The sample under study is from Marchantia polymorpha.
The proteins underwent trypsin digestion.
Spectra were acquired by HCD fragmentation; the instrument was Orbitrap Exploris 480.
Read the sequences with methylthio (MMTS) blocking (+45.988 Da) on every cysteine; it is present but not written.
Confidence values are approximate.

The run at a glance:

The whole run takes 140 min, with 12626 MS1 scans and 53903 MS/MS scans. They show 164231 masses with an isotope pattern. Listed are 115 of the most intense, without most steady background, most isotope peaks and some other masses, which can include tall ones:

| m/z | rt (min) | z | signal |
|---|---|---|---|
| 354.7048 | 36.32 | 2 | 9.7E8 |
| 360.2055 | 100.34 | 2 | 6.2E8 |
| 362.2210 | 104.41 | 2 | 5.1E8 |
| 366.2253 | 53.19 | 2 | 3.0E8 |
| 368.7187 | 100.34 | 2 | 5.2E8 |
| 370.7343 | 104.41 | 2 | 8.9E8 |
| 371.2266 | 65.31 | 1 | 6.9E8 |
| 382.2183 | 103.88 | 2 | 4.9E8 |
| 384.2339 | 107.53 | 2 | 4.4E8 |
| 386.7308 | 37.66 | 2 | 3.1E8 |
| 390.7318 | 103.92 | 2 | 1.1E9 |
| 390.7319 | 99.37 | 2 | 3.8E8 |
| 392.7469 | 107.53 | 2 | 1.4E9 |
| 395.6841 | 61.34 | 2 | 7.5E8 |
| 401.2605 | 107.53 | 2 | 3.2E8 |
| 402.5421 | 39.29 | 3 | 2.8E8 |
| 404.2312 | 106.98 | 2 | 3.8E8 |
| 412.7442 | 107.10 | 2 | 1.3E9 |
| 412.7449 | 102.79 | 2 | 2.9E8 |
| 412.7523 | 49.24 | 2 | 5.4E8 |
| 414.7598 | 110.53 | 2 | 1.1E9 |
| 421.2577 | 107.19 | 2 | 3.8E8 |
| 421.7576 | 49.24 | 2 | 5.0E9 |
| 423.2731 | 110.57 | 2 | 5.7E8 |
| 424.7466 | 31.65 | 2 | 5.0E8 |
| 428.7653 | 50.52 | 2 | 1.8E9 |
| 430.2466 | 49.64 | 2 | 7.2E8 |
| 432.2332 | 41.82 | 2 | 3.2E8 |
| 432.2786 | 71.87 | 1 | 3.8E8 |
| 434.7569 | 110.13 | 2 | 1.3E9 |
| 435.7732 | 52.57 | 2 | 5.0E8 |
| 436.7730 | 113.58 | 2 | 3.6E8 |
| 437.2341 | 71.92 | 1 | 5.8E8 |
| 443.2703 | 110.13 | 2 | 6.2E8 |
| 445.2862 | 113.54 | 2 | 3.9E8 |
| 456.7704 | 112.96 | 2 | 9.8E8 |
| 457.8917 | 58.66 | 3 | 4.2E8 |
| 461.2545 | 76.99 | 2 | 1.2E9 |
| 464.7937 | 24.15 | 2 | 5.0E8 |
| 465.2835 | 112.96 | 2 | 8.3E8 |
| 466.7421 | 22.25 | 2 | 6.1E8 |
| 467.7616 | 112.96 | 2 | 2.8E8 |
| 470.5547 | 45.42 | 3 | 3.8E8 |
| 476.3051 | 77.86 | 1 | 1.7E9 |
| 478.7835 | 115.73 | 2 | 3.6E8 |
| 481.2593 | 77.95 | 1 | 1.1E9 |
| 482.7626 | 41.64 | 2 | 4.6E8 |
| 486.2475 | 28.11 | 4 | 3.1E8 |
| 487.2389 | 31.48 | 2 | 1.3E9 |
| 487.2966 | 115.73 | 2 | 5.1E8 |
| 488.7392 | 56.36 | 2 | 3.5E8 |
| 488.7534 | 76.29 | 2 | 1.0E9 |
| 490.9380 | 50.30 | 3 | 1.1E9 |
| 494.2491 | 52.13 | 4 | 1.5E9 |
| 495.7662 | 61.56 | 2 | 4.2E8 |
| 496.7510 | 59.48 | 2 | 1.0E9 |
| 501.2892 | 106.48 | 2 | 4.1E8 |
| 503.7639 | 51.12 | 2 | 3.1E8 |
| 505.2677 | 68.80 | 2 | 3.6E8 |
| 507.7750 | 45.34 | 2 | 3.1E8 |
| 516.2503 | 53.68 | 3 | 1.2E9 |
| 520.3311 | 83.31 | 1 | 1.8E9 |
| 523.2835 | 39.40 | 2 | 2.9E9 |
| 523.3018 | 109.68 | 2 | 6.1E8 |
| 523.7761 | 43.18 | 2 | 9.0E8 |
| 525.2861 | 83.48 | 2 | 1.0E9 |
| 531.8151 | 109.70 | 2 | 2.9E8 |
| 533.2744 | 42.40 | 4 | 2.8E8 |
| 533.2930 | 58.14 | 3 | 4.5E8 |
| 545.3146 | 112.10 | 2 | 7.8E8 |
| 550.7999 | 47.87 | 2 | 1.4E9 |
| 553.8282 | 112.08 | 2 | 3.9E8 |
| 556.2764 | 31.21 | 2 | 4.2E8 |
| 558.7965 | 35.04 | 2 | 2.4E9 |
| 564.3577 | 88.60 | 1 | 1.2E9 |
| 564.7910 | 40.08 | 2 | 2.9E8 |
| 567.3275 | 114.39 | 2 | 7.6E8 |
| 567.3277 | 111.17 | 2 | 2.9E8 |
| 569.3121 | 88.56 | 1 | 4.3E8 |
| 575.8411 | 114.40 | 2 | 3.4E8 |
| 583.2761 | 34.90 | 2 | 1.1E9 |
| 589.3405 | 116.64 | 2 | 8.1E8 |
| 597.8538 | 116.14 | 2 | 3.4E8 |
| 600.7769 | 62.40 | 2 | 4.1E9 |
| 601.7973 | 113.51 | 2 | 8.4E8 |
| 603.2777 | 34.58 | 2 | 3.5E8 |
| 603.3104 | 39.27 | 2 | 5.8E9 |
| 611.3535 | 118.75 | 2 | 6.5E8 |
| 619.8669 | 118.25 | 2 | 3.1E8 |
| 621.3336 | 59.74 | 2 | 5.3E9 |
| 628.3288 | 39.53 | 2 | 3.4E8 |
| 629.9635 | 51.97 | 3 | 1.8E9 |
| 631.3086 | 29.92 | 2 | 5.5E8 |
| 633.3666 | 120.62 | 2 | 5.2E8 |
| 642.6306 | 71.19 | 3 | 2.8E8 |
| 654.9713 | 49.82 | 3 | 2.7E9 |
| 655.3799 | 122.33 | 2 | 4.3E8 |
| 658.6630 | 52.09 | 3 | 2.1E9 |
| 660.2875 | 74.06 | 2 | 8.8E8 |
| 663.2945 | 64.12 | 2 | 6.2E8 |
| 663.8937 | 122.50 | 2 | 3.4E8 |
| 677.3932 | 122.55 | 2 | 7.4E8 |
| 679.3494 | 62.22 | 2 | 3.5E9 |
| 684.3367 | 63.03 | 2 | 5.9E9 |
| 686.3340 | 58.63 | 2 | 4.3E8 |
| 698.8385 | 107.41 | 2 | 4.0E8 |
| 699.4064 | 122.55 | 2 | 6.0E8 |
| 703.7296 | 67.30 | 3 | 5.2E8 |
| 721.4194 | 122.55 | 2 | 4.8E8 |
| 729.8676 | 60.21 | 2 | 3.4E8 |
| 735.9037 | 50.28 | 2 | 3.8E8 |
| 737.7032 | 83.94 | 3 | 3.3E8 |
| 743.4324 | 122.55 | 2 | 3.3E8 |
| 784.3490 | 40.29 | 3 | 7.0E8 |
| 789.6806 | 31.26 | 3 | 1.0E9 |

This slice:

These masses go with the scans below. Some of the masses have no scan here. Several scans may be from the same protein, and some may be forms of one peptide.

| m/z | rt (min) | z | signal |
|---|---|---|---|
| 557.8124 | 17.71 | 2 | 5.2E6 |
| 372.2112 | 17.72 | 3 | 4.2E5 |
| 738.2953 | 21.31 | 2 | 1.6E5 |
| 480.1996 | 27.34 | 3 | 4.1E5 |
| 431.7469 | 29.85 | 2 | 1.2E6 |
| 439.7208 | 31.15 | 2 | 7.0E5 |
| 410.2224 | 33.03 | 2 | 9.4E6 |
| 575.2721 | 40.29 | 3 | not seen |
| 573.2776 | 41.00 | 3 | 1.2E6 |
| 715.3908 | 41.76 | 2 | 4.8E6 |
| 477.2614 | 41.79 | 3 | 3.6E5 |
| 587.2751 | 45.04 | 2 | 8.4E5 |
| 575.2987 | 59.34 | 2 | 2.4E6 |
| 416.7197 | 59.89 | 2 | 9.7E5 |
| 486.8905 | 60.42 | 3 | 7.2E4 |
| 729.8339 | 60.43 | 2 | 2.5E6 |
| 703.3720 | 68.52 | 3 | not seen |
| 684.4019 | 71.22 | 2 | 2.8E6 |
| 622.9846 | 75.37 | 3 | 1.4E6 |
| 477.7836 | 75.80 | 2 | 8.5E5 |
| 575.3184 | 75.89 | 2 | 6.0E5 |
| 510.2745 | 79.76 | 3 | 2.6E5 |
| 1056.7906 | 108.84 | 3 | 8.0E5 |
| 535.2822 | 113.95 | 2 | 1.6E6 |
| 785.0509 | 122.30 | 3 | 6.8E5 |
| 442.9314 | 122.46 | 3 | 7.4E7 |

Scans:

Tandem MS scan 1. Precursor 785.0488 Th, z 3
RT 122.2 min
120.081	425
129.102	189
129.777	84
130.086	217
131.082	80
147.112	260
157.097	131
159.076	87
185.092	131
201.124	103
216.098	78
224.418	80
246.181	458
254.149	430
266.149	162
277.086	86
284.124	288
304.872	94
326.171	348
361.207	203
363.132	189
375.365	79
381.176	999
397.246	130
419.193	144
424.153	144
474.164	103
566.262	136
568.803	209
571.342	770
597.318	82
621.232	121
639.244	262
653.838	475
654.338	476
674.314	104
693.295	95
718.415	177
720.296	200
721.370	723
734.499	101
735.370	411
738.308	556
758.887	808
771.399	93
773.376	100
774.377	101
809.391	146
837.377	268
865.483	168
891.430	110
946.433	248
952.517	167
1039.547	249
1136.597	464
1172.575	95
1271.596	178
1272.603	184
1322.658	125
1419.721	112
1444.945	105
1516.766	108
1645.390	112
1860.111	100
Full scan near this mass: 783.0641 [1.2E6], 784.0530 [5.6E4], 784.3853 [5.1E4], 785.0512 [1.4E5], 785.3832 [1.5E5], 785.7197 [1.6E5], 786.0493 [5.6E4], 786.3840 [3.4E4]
Peak labels: 147.112: y1 | 246.181: y2 | 361.207: y3 | 571.342: y5 | 718.415: y6 | 865.483: y7 | 952.517: y8 | 1039.547: y9 | 1136.597: y10 | 568.803: y10++ | 1322.658: y12 | 1419.721: y13 | 1516.766: y14 | 758.887: y14++ | 216.098: b3 | 363.132: b4 | 639.244: b6 | 738.308: b7 | 837.377: b8 | 129.102: y1-H2O | 130.086: y1-NH3 | 474.164: b5-H2O | 621.232: b6-H2O | 674.314: b7-CH4SO | 720.296: b7-H2O | 809.391: a8 | 157.097: internal-PS-CO | 185.092: internal-PS | 266.149: internal-PPA | 277.086: internal-M[+15.9949]E | 284.124: internal-PAD | 326.171: internal-PID | 381.176: internal-PPAD | 419.193: internal-PSSF | 424.153: internal-M[+15.9949]EF | 566.262: internal-PSSFF | 120.081: Imm-F
ID: SGAM[+15.9949]EFVVPPADPSSFFPIDVK
ID confidence: 99%
Next best: n/a

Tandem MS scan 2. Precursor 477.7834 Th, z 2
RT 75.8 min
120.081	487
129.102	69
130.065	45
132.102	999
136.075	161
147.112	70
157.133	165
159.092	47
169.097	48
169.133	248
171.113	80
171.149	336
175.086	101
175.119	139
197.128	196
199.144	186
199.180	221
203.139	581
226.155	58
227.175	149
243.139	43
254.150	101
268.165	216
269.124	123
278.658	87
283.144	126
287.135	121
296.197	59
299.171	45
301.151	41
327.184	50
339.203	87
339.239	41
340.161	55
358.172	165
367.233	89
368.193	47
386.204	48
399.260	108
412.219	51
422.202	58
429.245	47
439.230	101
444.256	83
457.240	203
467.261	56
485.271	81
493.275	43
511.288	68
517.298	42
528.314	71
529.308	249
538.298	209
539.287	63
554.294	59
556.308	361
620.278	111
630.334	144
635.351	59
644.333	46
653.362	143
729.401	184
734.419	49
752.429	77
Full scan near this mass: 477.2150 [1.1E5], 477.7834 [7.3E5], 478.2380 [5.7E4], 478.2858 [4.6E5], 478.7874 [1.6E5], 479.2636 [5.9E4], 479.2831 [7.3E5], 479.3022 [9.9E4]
Peak labels: 132.102: y1 | 203.139: y2 | 399.260: y4 | 199.144: b2 | 485.271: b5 | 556.308: b6 | 653.362: b7 | 752.429: b8 | 339.203: b4-H2O | 467.261: b5-H2O | 538.298: b6-H2O | 635.351: b7-H2O | 734.419: b8-H2O | 171.149: a2 | 528.314: a6 | 268.165: internal-APV | 269.124: internal-GTQ-H2O | 287.135: internal-GTQ | 301.151: internal-TQA | 358.172: internal-GTQA | 386.204: internal-VGTQ
ID: VVGTQAPVAL
ID confidence: 99%
Next best: n/a

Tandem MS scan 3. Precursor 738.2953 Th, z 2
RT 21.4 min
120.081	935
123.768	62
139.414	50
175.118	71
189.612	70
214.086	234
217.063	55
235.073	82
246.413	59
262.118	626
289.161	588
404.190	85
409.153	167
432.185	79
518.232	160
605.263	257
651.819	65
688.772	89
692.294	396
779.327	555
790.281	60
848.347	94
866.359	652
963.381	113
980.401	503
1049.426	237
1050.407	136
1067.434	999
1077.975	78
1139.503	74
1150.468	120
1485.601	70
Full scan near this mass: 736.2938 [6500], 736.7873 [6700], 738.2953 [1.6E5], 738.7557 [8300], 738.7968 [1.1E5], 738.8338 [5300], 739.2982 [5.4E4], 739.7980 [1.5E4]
Peak labels: 175.118: y1 | 289.161: y3 | 404.190: y4 | 518.232: y5 | 605.263: y6 | 692.294: y7 | 779.327: y8 | 866.359: y9 | 980.401: y10 | 1067.434: y11 | 262.118: b3 | 409.153: b4 | 848.347: y9-H2O | 963.381: y10-NH3 | 1049.426: y11-H2O | 1050.407: y11-NH3 | 1150.468: y12-CH4SO | 432.185: b5-CH4SO | 217.063: internal-M[+15.9949]S-H2O | 235.073: internal-M[+15.9949]S | 120.081: Imm-F
ID: GGFM[+15.9949]SNSSSSNN[+0.9840]GGR
ID confidence: 99%
Next best: n/a

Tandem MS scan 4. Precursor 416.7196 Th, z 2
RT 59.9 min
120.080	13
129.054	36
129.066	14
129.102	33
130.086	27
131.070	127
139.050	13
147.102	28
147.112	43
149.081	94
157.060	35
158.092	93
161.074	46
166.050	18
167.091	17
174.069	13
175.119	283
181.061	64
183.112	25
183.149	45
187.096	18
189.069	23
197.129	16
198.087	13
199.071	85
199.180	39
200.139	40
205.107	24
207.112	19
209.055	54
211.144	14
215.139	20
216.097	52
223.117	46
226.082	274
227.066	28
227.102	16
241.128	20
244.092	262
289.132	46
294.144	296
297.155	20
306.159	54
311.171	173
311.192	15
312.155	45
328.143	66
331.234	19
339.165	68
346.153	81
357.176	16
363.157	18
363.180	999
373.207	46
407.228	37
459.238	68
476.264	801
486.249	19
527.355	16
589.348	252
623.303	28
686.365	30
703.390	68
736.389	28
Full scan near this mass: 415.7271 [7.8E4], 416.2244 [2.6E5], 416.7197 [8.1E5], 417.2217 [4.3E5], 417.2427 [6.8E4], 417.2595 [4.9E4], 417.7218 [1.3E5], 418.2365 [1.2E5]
Peak labels: 175.119: y1 | 306.159: y2 | 363.180: y3 | 476.264: y4 | 589.348: y5 | 703.390: y6 | 244.092: b2 | 357.176: b3 | 158.092: y1-NH3 | 289.132: y2-NH3 | 346.153: y3-NH3 | 459.238: y4-NH3 | 686.365: y6-NH3 | 226.082: b2-H2O | 227.066: b2-NH3 | 339.165: b3-H2O | 216.097: a2 | 161.074: internal-GM-CO | 189.069: internal-GM
ID: ENILGMR
ID confidence: 99%
Next best: n/a

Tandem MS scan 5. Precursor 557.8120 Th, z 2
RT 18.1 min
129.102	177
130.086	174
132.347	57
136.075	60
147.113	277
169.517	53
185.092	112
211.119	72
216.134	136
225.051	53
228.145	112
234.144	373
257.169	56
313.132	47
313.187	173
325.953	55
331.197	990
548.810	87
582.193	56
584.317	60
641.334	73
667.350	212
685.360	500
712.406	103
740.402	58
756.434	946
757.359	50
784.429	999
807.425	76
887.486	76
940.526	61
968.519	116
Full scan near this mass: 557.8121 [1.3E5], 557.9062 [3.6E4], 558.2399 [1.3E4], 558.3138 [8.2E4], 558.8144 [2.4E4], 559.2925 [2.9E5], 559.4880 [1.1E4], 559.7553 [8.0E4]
Peak labels: 147.113: y1 | 234.144: y2 | 331.197: y3 | 887.486: y9 | 228.145: b2 | 584.317: b6 | 685.360: b7 | 784.429: b8 | 968.519: b10 | 129.102: y1-H2O | 130.086: y1-NH3 | 216.134: y2-H2O | 313.187: y3-H2O | 211.119: b2-NH3 | 667.350: b7-H2O | 756.434: a8 | 548.810: precursor-H2O++ | 185.092: internal-PS
ID: ARPTSATVPSK
ID confidence: 99%
Next best: n/a

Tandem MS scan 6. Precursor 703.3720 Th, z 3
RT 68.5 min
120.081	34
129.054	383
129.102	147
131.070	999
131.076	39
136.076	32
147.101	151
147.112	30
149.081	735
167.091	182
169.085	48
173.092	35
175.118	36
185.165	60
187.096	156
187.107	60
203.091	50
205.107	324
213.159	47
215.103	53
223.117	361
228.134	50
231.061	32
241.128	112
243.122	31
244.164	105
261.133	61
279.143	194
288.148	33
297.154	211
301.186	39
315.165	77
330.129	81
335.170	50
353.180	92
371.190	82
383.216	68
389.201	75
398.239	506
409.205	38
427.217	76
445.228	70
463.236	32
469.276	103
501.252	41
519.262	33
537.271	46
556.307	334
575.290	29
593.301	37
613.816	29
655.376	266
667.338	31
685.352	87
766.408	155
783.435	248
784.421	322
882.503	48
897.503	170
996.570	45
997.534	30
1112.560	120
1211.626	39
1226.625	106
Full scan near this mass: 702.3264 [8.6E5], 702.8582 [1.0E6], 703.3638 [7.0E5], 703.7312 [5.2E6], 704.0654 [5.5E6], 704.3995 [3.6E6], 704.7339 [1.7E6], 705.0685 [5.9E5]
Peak labels: 147.112: y1 | 244.164: y2 | 301.186: y3 | 398.239: y4 | 469.276: y5 | 655.376: y7 | 783.435: y8 | 882.503: y9 | 997.534: y10 | 1112.560: y11 | 1211.626: y12 | 556.307: b5 | 685.352: b6 | 784.421: b7 | 897.503: b8 | 996.570: b9 | 1226.625: b11 | 613.816: b11++ | 129.102: y1-H2O | 383.216: y8-H2O++ | 667.338: b6-H2O | 766.408: b7-H2O | 297.154: internal-QVS-H2O | 315.165: internal-QVS | 330.129: internal-VDD
ID: LKQEGEVIVDDVQVSAPGPK
ID confidence: 90%
Next best: n/a

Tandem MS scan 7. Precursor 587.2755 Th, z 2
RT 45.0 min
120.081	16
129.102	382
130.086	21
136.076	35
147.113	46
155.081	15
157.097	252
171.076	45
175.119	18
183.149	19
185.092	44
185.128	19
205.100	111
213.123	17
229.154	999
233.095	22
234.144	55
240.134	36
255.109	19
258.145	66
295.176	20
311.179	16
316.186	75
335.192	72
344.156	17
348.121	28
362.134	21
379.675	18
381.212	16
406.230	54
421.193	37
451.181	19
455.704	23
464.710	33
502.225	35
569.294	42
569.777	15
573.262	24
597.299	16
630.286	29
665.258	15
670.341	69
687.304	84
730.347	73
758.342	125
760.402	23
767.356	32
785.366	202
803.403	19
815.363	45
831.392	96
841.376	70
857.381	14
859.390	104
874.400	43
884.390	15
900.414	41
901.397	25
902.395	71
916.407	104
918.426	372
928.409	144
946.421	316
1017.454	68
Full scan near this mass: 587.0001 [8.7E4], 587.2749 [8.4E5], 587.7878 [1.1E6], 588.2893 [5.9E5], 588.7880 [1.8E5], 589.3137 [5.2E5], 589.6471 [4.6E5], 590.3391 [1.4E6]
Peak labels: 147.113: y1 | 234.144: y2 | 335.192: y3 | 406.230: y4 | 569.294: y5 | 670.341: y6 | 785.366: y7 | 916.407: y8 | 1017.454: y9 | 157.097: b2 | 258.145: b3 | 130.086: y1-NH3 | 767.356: y7-H2O | 240.134: b3-H2O | 129.102: a2 | 348.121: internal-TMD | 451.181: internal-DTYA | 136.076: Imm-Y
ID: GVTMDTYATSK
ID confidence: 99%
Next best: n/a

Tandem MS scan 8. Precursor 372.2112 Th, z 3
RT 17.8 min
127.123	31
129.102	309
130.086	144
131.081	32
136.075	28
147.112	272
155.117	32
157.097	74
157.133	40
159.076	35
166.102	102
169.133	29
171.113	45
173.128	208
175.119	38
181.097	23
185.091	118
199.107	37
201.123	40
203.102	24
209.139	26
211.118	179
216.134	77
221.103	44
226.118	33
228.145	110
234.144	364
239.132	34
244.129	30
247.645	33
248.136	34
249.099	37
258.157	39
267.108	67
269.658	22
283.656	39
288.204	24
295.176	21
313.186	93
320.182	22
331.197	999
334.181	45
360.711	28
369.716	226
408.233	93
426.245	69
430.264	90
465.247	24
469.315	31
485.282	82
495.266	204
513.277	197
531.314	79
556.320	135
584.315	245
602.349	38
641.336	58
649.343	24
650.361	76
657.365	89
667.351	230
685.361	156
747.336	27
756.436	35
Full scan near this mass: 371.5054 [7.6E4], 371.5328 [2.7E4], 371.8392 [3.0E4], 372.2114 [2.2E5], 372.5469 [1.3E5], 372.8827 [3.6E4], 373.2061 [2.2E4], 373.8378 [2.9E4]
The same neutral mass as scan 5, at another charge and at about the same time. Recurring here: scan 5's b2, b6, b7, y1, y2 and y3.
Peak labels: 147.112: y1 | 234.144: y2 | 331.197: y3 | 166.102: y3++ | 430.264: y4 | 531.314: y5 | 602.349: y6 | 228.145: b2 | 426.245: b4 | 513.277: b5 | 584.315: b6 | 685.361: b7 | 129.102: y1-H2O | 130.086: y1-NH3 | 216.134: y2-H2O | 313.186: y3-H2O | 157.097: y3-H2O++ | 211.118: b2-NH3 | 408.233: b4-H2O | 495.266: b5-H2O | 248.136: b5-H2O++ | 283.656: b6-H2O++ | 667.351: b7-H2O | 334.181: b7-H2O++ | 485.282: a5 | 556.320: a6 | 657.365: a7 | 131.081: internal-SA-CO | 159.076: internal-SA | 171.113: internal-PT-CO | 173.128: internal-TV-CO | 181.097: internal-PT-H2O | 185.091: internal-PS | 199.107: internal-PT | 201.123: internal-TV
ID: ARPTSATVPSK
ID confidence: 99%
Next best: n/a

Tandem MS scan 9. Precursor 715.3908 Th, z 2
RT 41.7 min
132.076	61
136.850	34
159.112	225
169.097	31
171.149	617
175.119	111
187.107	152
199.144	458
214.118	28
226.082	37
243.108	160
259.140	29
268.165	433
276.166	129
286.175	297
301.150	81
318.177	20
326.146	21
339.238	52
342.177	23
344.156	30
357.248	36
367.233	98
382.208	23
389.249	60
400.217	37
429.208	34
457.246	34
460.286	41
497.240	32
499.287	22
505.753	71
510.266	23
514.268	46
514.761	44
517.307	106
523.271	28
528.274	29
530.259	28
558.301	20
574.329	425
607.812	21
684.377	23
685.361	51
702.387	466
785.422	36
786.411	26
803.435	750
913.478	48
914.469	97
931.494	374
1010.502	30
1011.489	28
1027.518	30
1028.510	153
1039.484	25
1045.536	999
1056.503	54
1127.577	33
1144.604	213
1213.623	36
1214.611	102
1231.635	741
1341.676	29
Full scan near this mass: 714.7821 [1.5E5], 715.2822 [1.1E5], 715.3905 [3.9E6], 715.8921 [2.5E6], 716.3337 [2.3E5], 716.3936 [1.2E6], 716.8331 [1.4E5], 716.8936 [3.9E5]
Peak labels: 175.119: y1 | 276.166: y2 | 389.249: y3 | 460.286: y4 | 517.307: y5 | 574.329: y6 | 702.387: y7 | 803.435: y8 | 931.494: y9 | 1045.536: y10 | 523.271: y10++ | 1144.604: y11 | 1231.635: y12 | 199.144: b2 | 286.175: b3 | 499.287: b5 | 913.478: b9 | 259.140: y2-NH3 | 684.377: y7-H2O | 685.361: y7-NH3 | 785.422: y8-H2O | 786.411: y8-NH3 | 914.469: y9-NH3 | 457.246: y9-H2O++ | 1027.518: y10-H2O | 1028.510: y10-NH3 | 514.268: y10-H2O++ | 514.761: y10-NH3++ | 1127.577: y11-NH3 | 1213.623: y12-H2O | 1214.611: y12-NH3 | 607.812: y12-NH3++ | 268.165: b3-H2O | 367.233: b4-H2O | 171.149: a2 | 159.112: internal-VS-CO | 169.097: internal-VS-H2O | 187.107: internal-VS | 214.118: internal-VN | 243.108: internal-NQ | 301.150: internal-SVN | 326.146: internal-NQT-H2O | 342.177: internal-VNQ | 344.156: internal-NQT | 400.217: internal-VSVN | 429.208: internal-SVNQ
ID: VVSVNQTQGGAITR
ID confidence: 99%
Next best: n/a

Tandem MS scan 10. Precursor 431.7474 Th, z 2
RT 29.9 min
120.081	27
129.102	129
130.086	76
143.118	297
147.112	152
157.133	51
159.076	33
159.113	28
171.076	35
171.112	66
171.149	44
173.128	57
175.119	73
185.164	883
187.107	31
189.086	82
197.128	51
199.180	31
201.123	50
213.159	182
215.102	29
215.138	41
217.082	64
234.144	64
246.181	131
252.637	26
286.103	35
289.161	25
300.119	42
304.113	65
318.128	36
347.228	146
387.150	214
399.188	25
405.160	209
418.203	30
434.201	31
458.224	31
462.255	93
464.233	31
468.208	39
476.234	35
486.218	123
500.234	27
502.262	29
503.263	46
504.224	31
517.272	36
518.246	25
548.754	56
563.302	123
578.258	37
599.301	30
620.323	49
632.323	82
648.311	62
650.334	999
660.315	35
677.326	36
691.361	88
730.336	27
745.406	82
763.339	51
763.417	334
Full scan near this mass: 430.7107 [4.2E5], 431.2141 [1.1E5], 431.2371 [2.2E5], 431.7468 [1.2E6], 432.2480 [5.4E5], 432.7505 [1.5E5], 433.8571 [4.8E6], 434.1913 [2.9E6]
Peak labels: 147.112: y1 | 246.181: y2 | 347.228: y3 | 462.255: y4 | 563.302: y5 | 650.334: y6 | 763.417: y7 | 213.159: b2 | 129.102: y1-H2O | 130.086: y1-NH3 | 632.323: y6-H2O | 745.406: y7-H2O | 599.301: b6-H2O | 185.164: a2 | 171.076: internal-ST-H2O | 173.128: internal-LS-CO | 189.086: internal-ST | 201.123: internal-LS | 217.082: internal-TD | 286.103: internal-STD-H2O | 300.119: internal-TDT-H2O | 304.113: internal-STD | 318.128: internal-TDT | 405.160: internal-STDT
ID: VLSTDTVK
ID confidence: 99%
Next best: n/a

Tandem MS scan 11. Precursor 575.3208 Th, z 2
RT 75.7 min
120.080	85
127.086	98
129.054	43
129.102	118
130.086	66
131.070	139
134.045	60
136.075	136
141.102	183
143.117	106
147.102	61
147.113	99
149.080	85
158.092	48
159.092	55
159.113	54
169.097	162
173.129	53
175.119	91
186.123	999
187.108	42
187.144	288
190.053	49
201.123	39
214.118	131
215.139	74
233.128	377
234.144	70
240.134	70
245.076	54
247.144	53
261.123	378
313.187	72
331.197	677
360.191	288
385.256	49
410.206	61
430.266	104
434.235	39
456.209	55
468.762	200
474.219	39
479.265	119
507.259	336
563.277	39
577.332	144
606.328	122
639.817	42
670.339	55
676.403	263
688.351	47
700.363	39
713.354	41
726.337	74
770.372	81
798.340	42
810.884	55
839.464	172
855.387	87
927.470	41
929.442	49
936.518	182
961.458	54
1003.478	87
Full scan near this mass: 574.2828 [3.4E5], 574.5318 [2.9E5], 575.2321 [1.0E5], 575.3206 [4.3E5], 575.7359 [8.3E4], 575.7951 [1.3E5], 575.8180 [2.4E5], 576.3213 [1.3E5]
Peak labels: 147.113: y1 | 234.144: y2 | 331.197: y3 | 430.266: y4 | 577.332: y5 | 676.403: y6 | 839.464: y7 | 936.518: y8 | 468.762: y8++ | 214.118: b2 | 129.102: y1-H2O | 130.086: y1-NH3 | 313.187: y3-H2O | 186.123: a2 | 233.128: internal-PY-CO | 247.144: internal-VF | 261.123: internal-PY | 360.191: internal-VPY | 410.206: internal-YVF | 507.259: internal-PYVF | 606.328: internal-PYVFV | 120.080: Imm-F | 136.075: Imm-Y
ID: NVPYVFVPSK
ID confidence: 90%
Next best: n/a

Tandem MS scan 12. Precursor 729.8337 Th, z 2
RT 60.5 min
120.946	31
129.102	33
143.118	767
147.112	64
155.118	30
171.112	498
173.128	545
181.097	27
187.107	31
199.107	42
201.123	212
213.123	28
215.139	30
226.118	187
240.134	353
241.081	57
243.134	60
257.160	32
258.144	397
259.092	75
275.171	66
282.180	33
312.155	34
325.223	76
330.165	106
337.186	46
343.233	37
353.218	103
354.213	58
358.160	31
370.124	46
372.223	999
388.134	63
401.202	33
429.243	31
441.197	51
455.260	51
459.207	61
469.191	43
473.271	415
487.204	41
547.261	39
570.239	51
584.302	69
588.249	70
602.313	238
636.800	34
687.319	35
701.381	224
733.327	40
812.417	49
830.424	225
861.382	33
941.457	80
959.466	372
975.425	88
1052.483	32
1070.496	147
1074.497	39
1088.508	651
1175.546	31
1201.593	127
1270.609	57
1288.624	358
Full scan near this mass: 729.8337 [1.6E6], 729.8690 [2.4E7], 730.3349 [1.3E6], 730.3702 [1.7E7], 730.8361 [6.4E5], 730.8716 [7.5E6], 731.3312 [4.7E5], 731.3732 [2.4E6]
Peak labels: 547.261: y4 | 733.327: y6 | 861.382: y7 | 975.425: y8 | 1074.497: y9 | 1175.546: y10 | 636.800: y11++ | 358.160: y6-H2O++
ID: DAPTVNQADGEWR
ID confidence: 90%
Next best: n/a
Likely also present: AVSIEEEVETPQK (2+), giving 147.112: y1 | 171.112: b2 | 258.144: b3 | 275.171: y2 | 372.223: y3 | 473.271: y4 | 602.313: y5 | 701.381: y6 | 830.424: y7 | 959.466: y8 | 1088.508: y9 | 1201.593: y10 | 1288.624: y11

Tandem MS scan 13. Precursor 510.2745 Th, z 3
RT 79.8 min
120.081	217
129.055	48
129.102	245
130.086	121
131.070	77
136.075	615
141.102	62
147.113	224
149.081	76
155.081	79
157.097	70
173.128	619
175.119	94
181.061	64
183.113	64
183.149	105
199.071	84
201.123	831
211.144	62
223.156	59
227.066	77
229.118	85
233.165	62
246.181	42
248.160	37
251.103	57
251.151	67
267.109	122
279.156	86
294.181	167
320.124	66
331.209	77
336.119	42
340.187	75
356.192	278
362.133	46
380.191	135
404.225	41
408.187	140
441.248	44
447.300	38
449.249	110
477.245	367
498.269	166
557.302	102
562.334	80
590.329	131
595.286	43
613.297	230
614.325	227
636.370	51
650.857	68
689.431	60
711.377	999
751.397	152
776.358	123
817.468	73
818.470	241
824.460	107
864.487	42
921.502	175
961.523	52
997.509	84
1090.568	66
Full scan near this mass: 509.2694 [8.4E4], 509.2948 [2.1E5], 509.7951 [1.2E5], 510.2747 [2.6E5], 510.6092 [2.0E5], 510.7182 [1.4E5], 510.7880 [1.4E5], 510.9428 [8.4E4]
Peak labels: 175.119: y1 | 331.209: y3 | 557.302: y5 | 279.156: y5++ | 614.325: y6 | 711.377: y7 | 356.192: y7++ | 824.460: y8 | 961.523: y9 | 1090.568: y10 | 650.857: y12++ | 229.118: b2 | 404.225: y8-NH3++ | 449.249: b8-H2O++ | 201.123: a2 | 340.187: internal-PIE | 380.191: internal-IEH | 477.245: internal-PIEH | 590.329: internal-PIEHI
ID: DLPIEHIPGPEGVR
ID confidence: 99%
Next best: n/a

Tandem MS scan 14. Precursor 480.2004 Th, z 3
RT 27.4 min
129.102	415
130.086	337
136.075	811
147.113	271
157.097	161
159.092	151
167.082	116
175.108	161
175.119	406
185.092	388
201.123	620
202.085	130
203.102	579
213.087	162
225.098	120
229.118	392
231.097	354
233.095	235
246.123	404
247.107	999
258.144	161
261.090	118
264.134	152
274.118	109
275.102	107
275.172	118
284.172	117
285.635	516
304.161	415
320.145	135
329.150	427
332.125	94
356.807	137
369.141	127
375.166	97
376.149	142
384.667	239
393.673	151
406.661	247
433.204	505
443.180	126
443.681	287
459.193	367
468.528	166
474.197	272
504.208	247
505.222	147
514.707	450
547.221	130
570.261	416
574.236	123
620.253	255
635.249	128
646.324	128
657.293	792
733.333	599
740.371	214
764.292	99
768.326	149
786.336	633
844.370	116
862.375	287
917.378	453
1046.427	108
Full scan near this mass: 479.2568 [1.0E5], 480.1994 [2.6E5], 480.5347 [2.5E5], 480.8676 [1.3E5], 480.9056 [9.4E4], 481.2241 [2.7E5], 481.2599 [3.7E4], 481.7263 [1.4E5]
Peak labels: 175.119: y1 | 304.161: y2 | 433.204: y3 | 570.261: y4 | 285.635: y4++ | 657.293: y5 | 329.150: y5++ | 786.336: y6 | 393.673: y6++ | 917.378: y7 | 459.193: y7++ | 1046.427: y8 | 574.236: y9++ | 320.145: y5-H2O++ | 768.326: y6-H2O | 384.667: y6-H2O++ | 514.707: y8-H2O++ | 274.118: b2-H2O | 275.102: b2-NH3 | 375.166: b3-H2O | 376.149: b3-NH3 | 504.208: b4-H2O | 635.249: b5-H2O | 764.292: b6-H2O | 264.134: a2 | 474.197: precursor-H2O+++ | 203.102: internal-TE-CO | 213.087: internal-TE-H2O | 225.098: internal-SH | 231.097: internal-TE | 233.095: internal-EM-CO | 261.090: internal-EM | 136.075: Imm-Y
ID: QYTEMESHEER
ID confidence: 99%
Next best: n/a

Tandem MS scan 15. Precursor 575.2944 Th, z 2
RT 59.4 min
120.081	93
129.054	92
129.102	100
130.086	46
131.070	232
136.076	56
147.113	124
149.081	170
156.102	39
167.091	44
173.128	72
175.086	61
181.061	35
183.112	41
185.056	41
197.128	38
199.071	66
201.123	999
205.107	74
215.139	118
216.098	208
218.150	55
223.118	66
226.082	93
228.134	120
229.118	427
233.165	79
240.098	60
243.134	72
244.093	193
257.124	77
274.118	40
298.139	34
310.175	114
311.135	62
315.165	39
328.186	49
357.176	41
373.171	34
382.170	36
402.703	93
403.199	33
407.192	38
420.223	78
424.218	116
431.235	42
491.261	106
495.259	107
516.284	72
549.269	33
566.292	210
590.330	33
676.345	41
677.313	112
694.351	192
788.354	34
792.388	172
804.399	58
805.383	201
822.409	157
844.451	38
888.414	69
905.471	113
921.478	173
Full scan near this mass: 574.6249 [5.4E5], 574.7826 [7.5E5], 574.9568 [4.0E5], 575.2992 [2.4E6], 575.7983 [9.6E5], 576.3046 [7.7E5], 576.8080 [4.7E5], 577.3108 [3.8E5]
Peak labels: 147.113: y1 | 310.175: y2 | 424.218: y3 | 495.259: y4 | 566.292: y5 | 694.351: y6 | 822.409: y7 | 921.478: y8 | 229.118: b2 | 328.186: b3 | 129.102: y1-H2O | 130.086: y1-NH3 | 407.192: y3-NH3 | 549.269: y5-NH3 | 805.383: y7-NH3 | 403.199: y7-NH3++ | 201.123: a2 | 228.134: internal-VQ | 257.124: internal-QQ | 136.076: Imm-Y
ID: DIVQQAANYK
ID confidence: 90%
Next best: n/a

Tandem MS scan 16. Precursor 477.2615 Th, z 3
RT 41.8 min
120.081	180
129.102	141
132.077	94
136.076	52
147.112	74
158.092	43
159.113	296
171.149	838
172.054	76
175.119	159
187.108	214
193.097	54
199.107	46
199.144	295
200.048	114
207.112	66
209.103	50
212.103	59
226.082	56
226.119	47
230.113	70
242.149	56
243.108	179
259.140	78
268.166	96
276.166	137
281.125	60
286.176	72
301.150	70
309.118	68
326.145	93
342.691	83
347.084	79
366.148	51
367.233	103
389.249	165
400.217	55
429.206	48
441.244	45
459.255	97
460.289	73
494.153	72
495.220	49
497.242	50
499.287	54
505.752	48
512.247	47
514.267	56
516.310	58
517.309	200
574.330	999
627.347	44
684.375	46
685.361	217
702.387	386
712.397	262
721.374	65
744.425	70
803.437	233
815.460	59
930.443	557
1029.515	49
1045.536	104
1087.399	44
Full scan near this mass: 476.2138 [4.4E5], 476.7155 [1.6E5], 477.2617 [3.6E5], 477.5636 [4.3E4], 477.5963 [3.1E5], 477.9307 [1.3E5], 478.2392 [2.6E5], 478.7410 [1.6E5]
The same neutral mass as scan 9, at another charge and at about the same time. Recurring here: that scan's y2, y3, y4, y5, y6, y7, y8 and y10.
Peak labels: 175.119: y1 | 276.166: y2 | 389.249: y3 | 460.289: y4 | 517.309: y5 | 574.330: y6 | 702.387: y7 | 803.437: y8 | 1045.536: y10 | 199.144: b2 | 286.176: b3 | 499.287: b5 | 627.347: b6 | 158.092: y1-NH3 | 259.140: y2-NH3 | 684.375: y7-H2O | 685.361: y7-NH3 | 342.691: y7-H2O++ | 514.267: y10-H2O++ | 268.166: b3-H2O | 367.233: b4-H2O | 171.149: a2 | 159.113: internal-VS-CO | 187.108: internal-VS | 212.103: internal-QT-H2O | 230.113: internal-QT | 242.149: internal-GAI | 243.108: internal-NQ | 301.150: internal-SVN | 400.217: internal-VSVN | 429.206: internal-SVNQ
ID: VVSVNQTQGGAITR
ID confidence: 99%
Next best: n/a

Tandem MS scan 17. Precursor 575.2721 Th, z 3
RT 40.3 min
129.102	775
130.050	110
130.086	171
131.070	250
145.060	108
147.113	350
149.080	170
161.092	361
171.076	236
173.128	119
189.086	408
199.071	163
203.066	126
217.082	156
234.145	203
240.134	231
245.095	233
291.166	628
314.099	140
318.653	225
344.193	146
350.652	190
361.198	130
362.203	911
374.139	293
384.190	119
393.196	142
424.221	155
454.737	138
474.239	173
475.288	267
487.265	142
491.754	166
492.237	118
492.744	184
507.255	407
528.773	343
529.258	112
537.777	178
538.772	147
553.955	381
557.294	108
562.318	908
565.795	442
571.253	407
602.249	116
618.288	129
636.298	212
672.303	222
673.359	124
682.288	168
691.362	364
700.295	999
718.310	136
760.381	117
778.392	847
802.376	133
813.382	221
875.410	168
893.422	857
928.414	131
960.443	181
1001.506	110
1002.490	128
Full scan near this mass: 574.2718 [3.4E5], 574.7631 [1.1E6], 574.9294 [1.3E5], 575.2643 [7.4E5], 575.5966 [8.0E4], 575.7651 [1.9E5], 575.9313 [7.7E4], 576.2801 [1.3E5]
Peak labels: 147.113: y1 | 234.145: y2 | 291.166: y3 | 362.203: y4 | 475.288: y5 | 562.318: y6 | 691.362: y7 | 778.392: y8 | 893.422: y9 | 217.082: b2 | 718.310: b6 | 129.102: y1-H2O | 130.086: y1-NH3 | 344.193: y4-H2O | 673.359: y7-H2O | 760.381: y8-H2O | 875.410: y9-H2O | 199.071: b2-H2O | 424.221: b4-H2O | 571.253: b5-H2O | 700.295: b6-H2O | 350.652: b6-H2O++ | 813.382: b7-H2O | 928.414: b8-H2O | 189.086: a2 | 145.060: internal-GS | 203.066: internal-DS | 245.095: internal-PM[+15.9949] | 374.139: internal-PM[+15.9949]E | 602.249: internal-PM[+15.9949]EID
ID: ESKPM[+15.9949]EIDSESLAGSK
ID confidence: 99%
Next best: n/a

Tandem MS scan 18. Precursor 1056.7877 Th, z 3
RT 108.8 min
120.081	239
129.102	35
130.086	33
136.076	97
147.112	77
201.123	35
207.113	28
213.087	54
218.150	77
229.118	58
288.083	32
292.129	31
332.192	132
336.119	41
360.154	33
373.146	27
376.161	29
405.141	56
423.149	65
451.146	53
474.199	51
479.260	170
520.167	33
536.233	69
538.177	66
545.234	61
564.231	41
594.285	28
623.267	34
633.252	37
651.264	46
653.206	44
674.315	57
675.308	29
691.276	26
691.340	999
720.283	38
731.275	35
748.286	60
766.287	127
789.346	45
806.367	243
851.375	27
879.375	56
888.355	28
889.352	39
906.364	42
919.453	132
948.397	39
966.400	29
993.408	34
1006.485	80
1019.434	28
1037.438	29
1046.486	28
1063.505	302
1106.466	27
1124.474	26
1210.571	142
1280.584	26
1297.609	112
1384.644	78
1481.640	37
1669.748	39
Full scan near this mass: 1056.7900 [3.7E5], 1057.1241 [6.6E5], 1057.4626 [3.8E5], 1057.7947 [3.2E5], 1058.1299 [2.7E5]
Peak labels: 147.112: y1 | 218.150: y2 | 332.192: y3 | 479.260: y4 | 594.285: y5 | 691.340: y6 | 806.367: y7 | 919.453: y8 | 1006.485: y9 | 1063.505: y10 | 1210.571: y11 | 1297.609: y12 | 1384.644: y13 | 1669.748: y16 | 229.118: b2 | 564.231: b5 | 651.264: b6 | 766.287: b7 | 879.375: b8 | 966.400: b9 | 1037.438: b10 | 1124.474: b11 | 129.102: y1-H2O | 130.086: y1-NH3 | 674.315: y6-NH3 | 789.346: y7-NH3 | 1046.486: y10-NH3 | 1280.584: y12-NH3 | 633.252: b6-H2O | 748.286: b7-H2O | 948.397: b9-H2O | 1019.434: b10-H2O | 1106.466: b11-H2O | 201.123: a2 | 536.233: a5 | 623.267: a6 | 851.375: a8 | 213.087: internal-DP | 288.083: internal-DN[+0.9840]G | 292.129: internal-SFG | 336.119: internal-N[+0.9840]GY | 360.154: internal-PDF | 373.146: internal-GNNS | 376.161: internal-GFGN | 423.149: internal-N[+0.9840]GYS | 451.146: internal-DN[+0.9840]GY | 474.199: internal-PDFN | 545.234: internal-PDFNA | 120.081: Imm-F | 136.076: Imm-Y
ID: IDN[+0.9840]GYSDLSASGGGGFGNNSSFGSLDPDFNAK
ID confidence: 95%
Next best: n/a

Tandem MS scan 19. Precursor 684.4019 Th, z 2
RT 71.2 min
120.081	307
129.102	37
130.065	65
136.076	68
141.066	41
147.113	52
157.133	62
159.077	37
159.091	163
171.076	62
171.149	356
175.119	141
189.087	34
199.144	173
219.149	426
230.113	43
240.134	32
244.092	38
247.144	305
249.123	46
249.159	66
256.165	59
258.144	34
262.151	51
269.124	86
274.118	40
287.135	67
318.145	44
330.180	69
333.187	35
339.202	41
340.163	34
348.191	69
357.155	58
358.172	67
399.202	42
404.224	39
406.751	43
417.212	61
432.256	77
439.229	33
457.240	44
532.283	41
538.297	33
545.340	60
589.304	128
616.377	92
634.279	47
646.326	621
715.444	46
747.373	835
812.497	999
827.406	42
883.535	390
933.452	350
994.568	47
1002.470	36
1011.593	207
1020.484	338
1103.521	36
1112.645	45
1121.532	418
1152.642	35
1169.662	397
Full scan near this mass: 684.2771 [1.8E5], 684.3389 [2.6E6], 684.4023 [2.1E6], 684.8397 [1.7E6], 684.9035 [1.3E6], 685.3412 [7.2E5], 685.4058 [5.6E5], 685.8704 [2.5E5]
Compared with scan 2, the neutral mass is about 413.24 Da heavier. The peaks in common include that scan's b2. Moved by the same mass: that scan's y1 to 545.340 (y5 here), y2 to 616.377 (y6 here), y4 to 812.497 (y8 here).
Peak labels: 175.119: y1 | 432.256: y4 | 545.340: y5 | 616.377: y6 | 715.444: y7 | 812.497: y8 | 406.751: y8++ | 883.535: y9 | 1011.593: y10 | 1112.645: y11 | 1169.662: y12 | 199.144: b2 | 256.165: b3 | 994.568: y10-NH3 | 1152.642: y12-NH3 | 339.202: b4-H2O | 538.297: b6-H2O | 171.149: a2 | 240.134: internal-VGT-H2O | 258.144: internal-VGT | 269.124: internal-GTQ-H2O | 287.135: internal-GTQ | 358.172: internal-GTQA
ID: VVGTQAPVALGSLR
ID confidence: 99%
Next best: n/a
Likely also present: VFTSWTGGGAAASR (2+), giving 247.144: b2 | 262.151: y2 | 333.187: y3 | 348.191: b3 | 404.224: y4 | 532.283: y6 | 589.304: y7 | 646.326: y8 | 747.373: y9 | 933.452: y10 | 1020.484: y11 | 1121.532: y12

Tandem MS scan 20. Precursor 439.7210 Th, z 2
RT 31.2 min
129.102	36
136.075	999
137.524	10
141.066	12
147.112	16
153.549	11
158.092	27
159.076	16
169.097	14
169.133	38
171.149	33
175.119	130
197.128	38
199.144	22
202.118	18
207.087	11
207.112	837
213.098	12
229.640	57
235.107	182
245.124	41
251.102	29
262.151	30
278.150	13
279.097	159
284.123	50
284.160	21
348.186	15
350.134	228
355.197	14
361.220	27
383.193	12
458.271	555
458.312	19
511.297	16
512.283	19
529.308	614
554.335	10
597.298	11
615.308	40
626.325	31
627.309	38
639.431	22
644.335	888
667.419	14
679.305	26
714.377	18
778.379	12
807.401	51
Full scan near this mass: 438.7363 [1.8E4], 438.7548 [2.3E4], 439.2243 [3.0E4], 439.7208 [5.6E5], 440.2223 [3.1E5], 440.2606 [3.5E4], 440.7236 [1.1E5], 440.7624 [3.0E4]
Peak labels: 175.119: y1 | 262.151: y2 | 361.220: y3 | 458.271: y4 | 229.640: y4++ | 529.308: y5 | 644.335: y6 | 807.401: y7 | 235.107: b2 | 350.134: b3 | 158.092: y1-NH3 | 245.124: y2-NH3 | 511.297: y5-H2O | 512.283: y5-NH3 | 626.325: y6-H2O | 627.309: y6-NH3 | 207.112: a2 | 169.097: internal-AP | 169.133: internal-PV-CO | 197.128: internal-PV | 251.102: internal-YD-CO | 279.097: internal-YD | 284.123: internal-DAP | 284.160: internal-PVS | 355.197: internal-APVS | 383.193: internal-DAPV | 136.075: Imm-Y
ID: AYDAPVSR
ID confidence: 99%
Next best: n/a

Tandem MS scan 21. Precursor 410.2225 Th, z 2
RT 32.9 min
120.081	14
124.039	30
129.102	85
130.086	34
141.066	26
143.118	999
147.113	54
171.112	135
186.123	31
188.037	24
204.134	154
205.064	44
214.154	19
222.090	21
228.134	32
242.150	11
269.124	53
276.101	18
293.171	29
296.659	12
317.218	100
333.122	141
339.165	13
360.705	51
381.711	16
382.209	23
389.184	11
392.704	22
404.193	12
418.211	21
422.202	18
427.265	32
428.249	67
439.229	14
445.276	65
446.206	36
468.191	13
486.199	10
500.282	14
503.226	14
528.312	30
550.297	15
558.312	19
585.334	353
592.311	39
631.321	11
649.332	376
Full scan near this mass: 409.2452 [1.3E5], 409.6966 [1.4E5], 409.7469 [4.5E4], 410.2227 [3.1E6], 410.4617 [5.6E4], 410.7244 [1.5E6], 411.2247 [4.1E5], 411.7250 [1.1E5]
Peak labels: 147.113: y1 | 204.134: y2 | 317.218: y3 | 445.276: y4 | 592.311: y5 | 296.659: y5++ | 649.332: y6 | 381.711: y7++ | 171.112: b2 | 228.134: b3 | 503.226: b5 | 129.102: y1-H2O | 130.086: y1-NH3 | 186.123: y2-H2O | 427.265: y4-H2O | 428.249: y4-NH3 | 528.312: y5-CH4SO | 585.334: y6-CH4SO | 439.229: b5-CH4SO | 486.199: b5-NH3 | 143.118: a2 | 205.064: internal-GM[+15.9949] | 214.154: internal-QL-CO | 242.150: internal-QL | 276.101: internal-M[+15.9949]Q | 333.122: internal-GM[+15.9949]Q | 389.184: internal-M[+15.9949]QL | 446.206: internal-LGM[+15.9949]Q
ID: GLGM[+15.9949]QLGK
ID confidence: 99%
Next best: n/a

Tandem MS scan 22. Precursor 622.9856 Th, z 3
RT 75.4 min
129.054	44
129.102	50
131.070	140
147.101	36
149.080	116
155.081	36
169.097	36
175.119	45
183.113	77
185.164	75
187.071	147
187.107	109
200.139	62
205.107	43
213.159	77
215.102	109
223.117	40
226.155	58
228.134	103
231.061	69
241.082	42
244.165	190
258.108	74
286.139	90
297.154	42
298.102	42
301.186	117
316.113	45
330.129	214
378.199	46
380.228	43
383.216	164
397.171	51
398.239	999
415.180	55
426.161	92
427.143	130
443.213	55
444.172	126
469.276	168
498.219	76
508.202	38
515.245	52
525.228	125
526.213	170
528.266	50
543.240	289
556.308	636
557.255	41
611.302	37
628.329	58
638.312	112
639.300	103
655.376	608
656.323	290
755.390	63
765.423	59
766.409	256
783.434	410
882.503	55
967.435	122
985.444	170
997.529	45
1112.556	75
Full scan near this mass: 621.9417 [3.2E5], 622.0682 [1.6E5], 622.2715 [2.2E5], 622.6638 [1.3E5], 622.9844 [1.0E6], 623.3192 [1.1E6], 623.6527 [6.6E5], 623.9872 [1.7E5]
Against scan 6, the neutral mass is about 241.16 Da lighter. Shared peaks include scan 6's y3, y4, y5, y7, y8, y9, y10 and y11. Shifted by that mass: scan 6's b11 to 985.444 (b9 here).
Peak labels: 244.165: y2 | 301.186: y3 | 398.239: y4 | 469.276: y5 | 556.308: y6 | 655.376: y7 | 783.434: y8 | 882.503: y9 | 997.529: y10 | 1112.556: y11 | 258.108: b2 | 444.172: b4 | 543.240: b5 | 656.323: b6 | 755.390: b7 | 985.444: b9 | 129.102: y1-H2O | 226.155: y2-H2O | 380.228: y4-H2O | 765.423: y8-H2O | 766.409: y8-NH3 | 383.216: y8-H2O++ | 241.082: b2-NH3 | 298.102: b3-NH3 | 426.161: b4-H2O | 427.143: b4-NH3 | 525.228: b5-H2O | 526.213: b5-NH3 | 638.312: b6-H2O | 639.300: b6-NH3 | 967.435: b9-H2O | 515.245: a5 | 628.329: a6 | 155.081: internal-PG | 169.097: internal-AP | 185.164: internal-VI-CO | 187.071: internal-EG | 187.107: internal-VS | 200.139: internal-VQ-CO | 213.159: internal-VI | 215.102: internal-VD | 228.134: internal-VQ | 231.061: internal-DD | 286.139: internal-GEV | 316.113: internal-EGE | 330.129: internal-VDD | 415.180: internal-EGEV | 443.213: internal-IVDD
ID: QEGEVIVDDVQVSAPGPK
ID confidence: 99%
Next best: n/a

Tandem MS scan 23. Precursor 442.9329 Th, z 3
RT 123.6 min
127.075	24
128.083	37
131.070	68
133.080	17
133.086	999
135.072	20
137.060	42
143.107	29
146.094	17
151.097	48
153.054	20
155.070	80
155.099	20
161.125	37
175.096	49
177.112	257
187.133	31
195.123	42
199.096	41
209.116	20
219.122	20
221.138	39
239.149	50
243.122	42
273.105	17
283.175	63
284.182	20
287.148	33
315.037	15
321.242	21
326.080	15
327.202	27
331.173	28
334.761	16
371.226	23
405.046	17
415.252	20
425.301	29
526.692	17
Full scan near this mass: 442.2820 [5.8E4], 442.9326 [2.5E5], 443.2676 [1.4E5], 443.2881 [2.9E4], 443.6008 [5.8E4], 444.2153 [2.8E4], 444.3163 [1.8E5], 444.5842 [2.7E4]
Peak labels: no assignments
ID: none found

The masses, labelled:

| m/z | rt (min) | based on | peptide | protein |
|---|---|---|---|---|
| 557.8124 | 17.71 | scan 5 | ARPTSATVPSK | Coatomer subunit delta (A0A176VDM9) |
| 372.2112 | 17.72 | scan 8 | ARPTSATVPSK | Coatomer subunit delta (A0A176VDM9) |
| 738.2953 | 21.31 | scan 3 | GGFM[+15.9949]SNSSSSNN[+0.9840]GGR | Coatomer subunit delta (A0A176VDM9) |
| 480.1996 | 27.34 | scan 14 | QYTEMESHEER | Coatomer subunit delta (A0A176VDM9) |
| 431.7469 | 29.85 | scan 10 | VLSTDTVK | SAP domain-containing protein (A0A176W2N2) |
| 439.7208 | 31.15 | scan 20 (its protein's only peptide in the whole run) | AYDAPVSR | Rubredoxin-like domain-containing protein (A0A176VJ97) (rests on one peptide) |
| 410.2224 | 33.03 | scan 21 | GLGM[+15.9949]QLGK | Coatomer subunit delta (A0A176VDM9) |
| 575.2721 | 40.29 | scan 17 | ESKPM[+15.9949]EIDSESLAGSK | SAP domain-containing protein (A0A176W2N2) |
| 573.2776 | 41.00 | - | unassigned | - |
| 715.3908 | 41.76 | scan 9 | VVSVNQTQGGAITR | Coatomer subunit delta (A0A176VDM9) |
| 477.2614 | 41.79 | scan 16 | VVSVNQTQGGAITR | Coatomer subunit delta (A0A176VDM9) |
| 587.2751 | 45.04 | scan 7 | GVTMDTYATSK | NAD-dependent epimerase/dehydratase domain-containing protein (A0A176WQI7) |
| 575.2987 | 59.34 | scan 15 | DIVQQAANYK | Ribosomal protein eL8/eL30/eS12/Gadd45 domain-containing protein (A0A176VR40) |
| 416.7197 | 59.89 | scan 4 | ENILGMR | Coatomer subunit delta (A0A176VDM9) |
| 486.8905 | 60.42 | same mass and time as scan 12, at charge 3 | DAPTVNQADGEWR | Coatomer subunit delta (A0A176VDM9) |
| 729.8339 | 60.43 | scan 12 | DAPTVNQADGEWR | Coatomer subunit delta (A0A176VDM9) |
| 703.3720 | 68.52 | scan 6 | LKQEGEVIVDDVQVSAPGPK | Coatomer subunit delta (A0A176VDM9) |
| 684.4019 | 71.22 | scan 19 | VVGTQAPVALGSLR | NAD-dependent epimerase/dehydratase domain-containing protein (A0A176WQI7) |
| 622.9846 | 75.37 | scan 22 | QEGEVIVDDVQVSAPGPK | Coatomer subunit delta (A0A176VDM9) |
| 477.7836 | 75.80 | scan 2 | VVGTQAPVAL | NAD-dependent epimerase/dehydratase domain-containing protein (A0A176WQI7) |
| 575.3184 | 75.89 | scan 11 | NVPYVFVPSK | Ribosomal protein eL8/eL30/eS12/Gadd45 domain-containing protein (A0A176VR40) |
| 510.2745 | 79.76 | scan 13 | DLPIEHIPGPEGVR | NAD-dependent epimerase/dehydratase domain-containing protein (A0A176WQI7) |
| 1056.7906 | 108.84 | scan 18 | IDN[+0.9840]GYSDLSASGGGGFGNNSSFGSLDPDFNAK | Coatomer subunit delta (A0A176VDM9) |
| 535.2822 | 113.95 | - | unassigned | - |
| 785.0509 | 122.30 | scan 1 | SGAM[+15.9949]EFVVPPADPSSFFPIDVK | Coatomer subunit delta (A0A176VDM9) |
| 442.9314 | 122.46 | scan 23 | probably an ethoxylated polymer, one of a series with steps of C2H4O | - |

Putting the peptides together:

- Scans 1, 3, 4, 5, 6, 8, 9, 12, 14, 16, 18, 21 and 22: 11 peptides of Coatomer subunit delta (AXG93_3810s1120, A0A176VDM9). These scans cover residues 258-268, 308-354, 357-375, 386-405, 483-489, 559-571, 592-613 and 625-638 of its 665 residues.
- Scans 2, 7, 13 and 19: 4 peptides of NAD-dependent epimerase/dehydratase domain-containing protein (AXG93_464s1100, A0A176WQI7). These scans cover residues 293-306 and 349-373 of its 379 residues.
- Scans 10 and 17: 2 peptides of SAP domain-containing protein (AXG93_4363s1020, A0A176W2N2). These scans cover residues 422-437 and 474-481 of its 748 residues.
- Scans 11 and 15: 2 peptides of Ribosomal protein eL8/eL30/eS12/Gadd45 domain-containing protein (AXG93_2035s1750, A0A176VR40). These scans cover residues 26-35 and 79-88 of its 130 residues.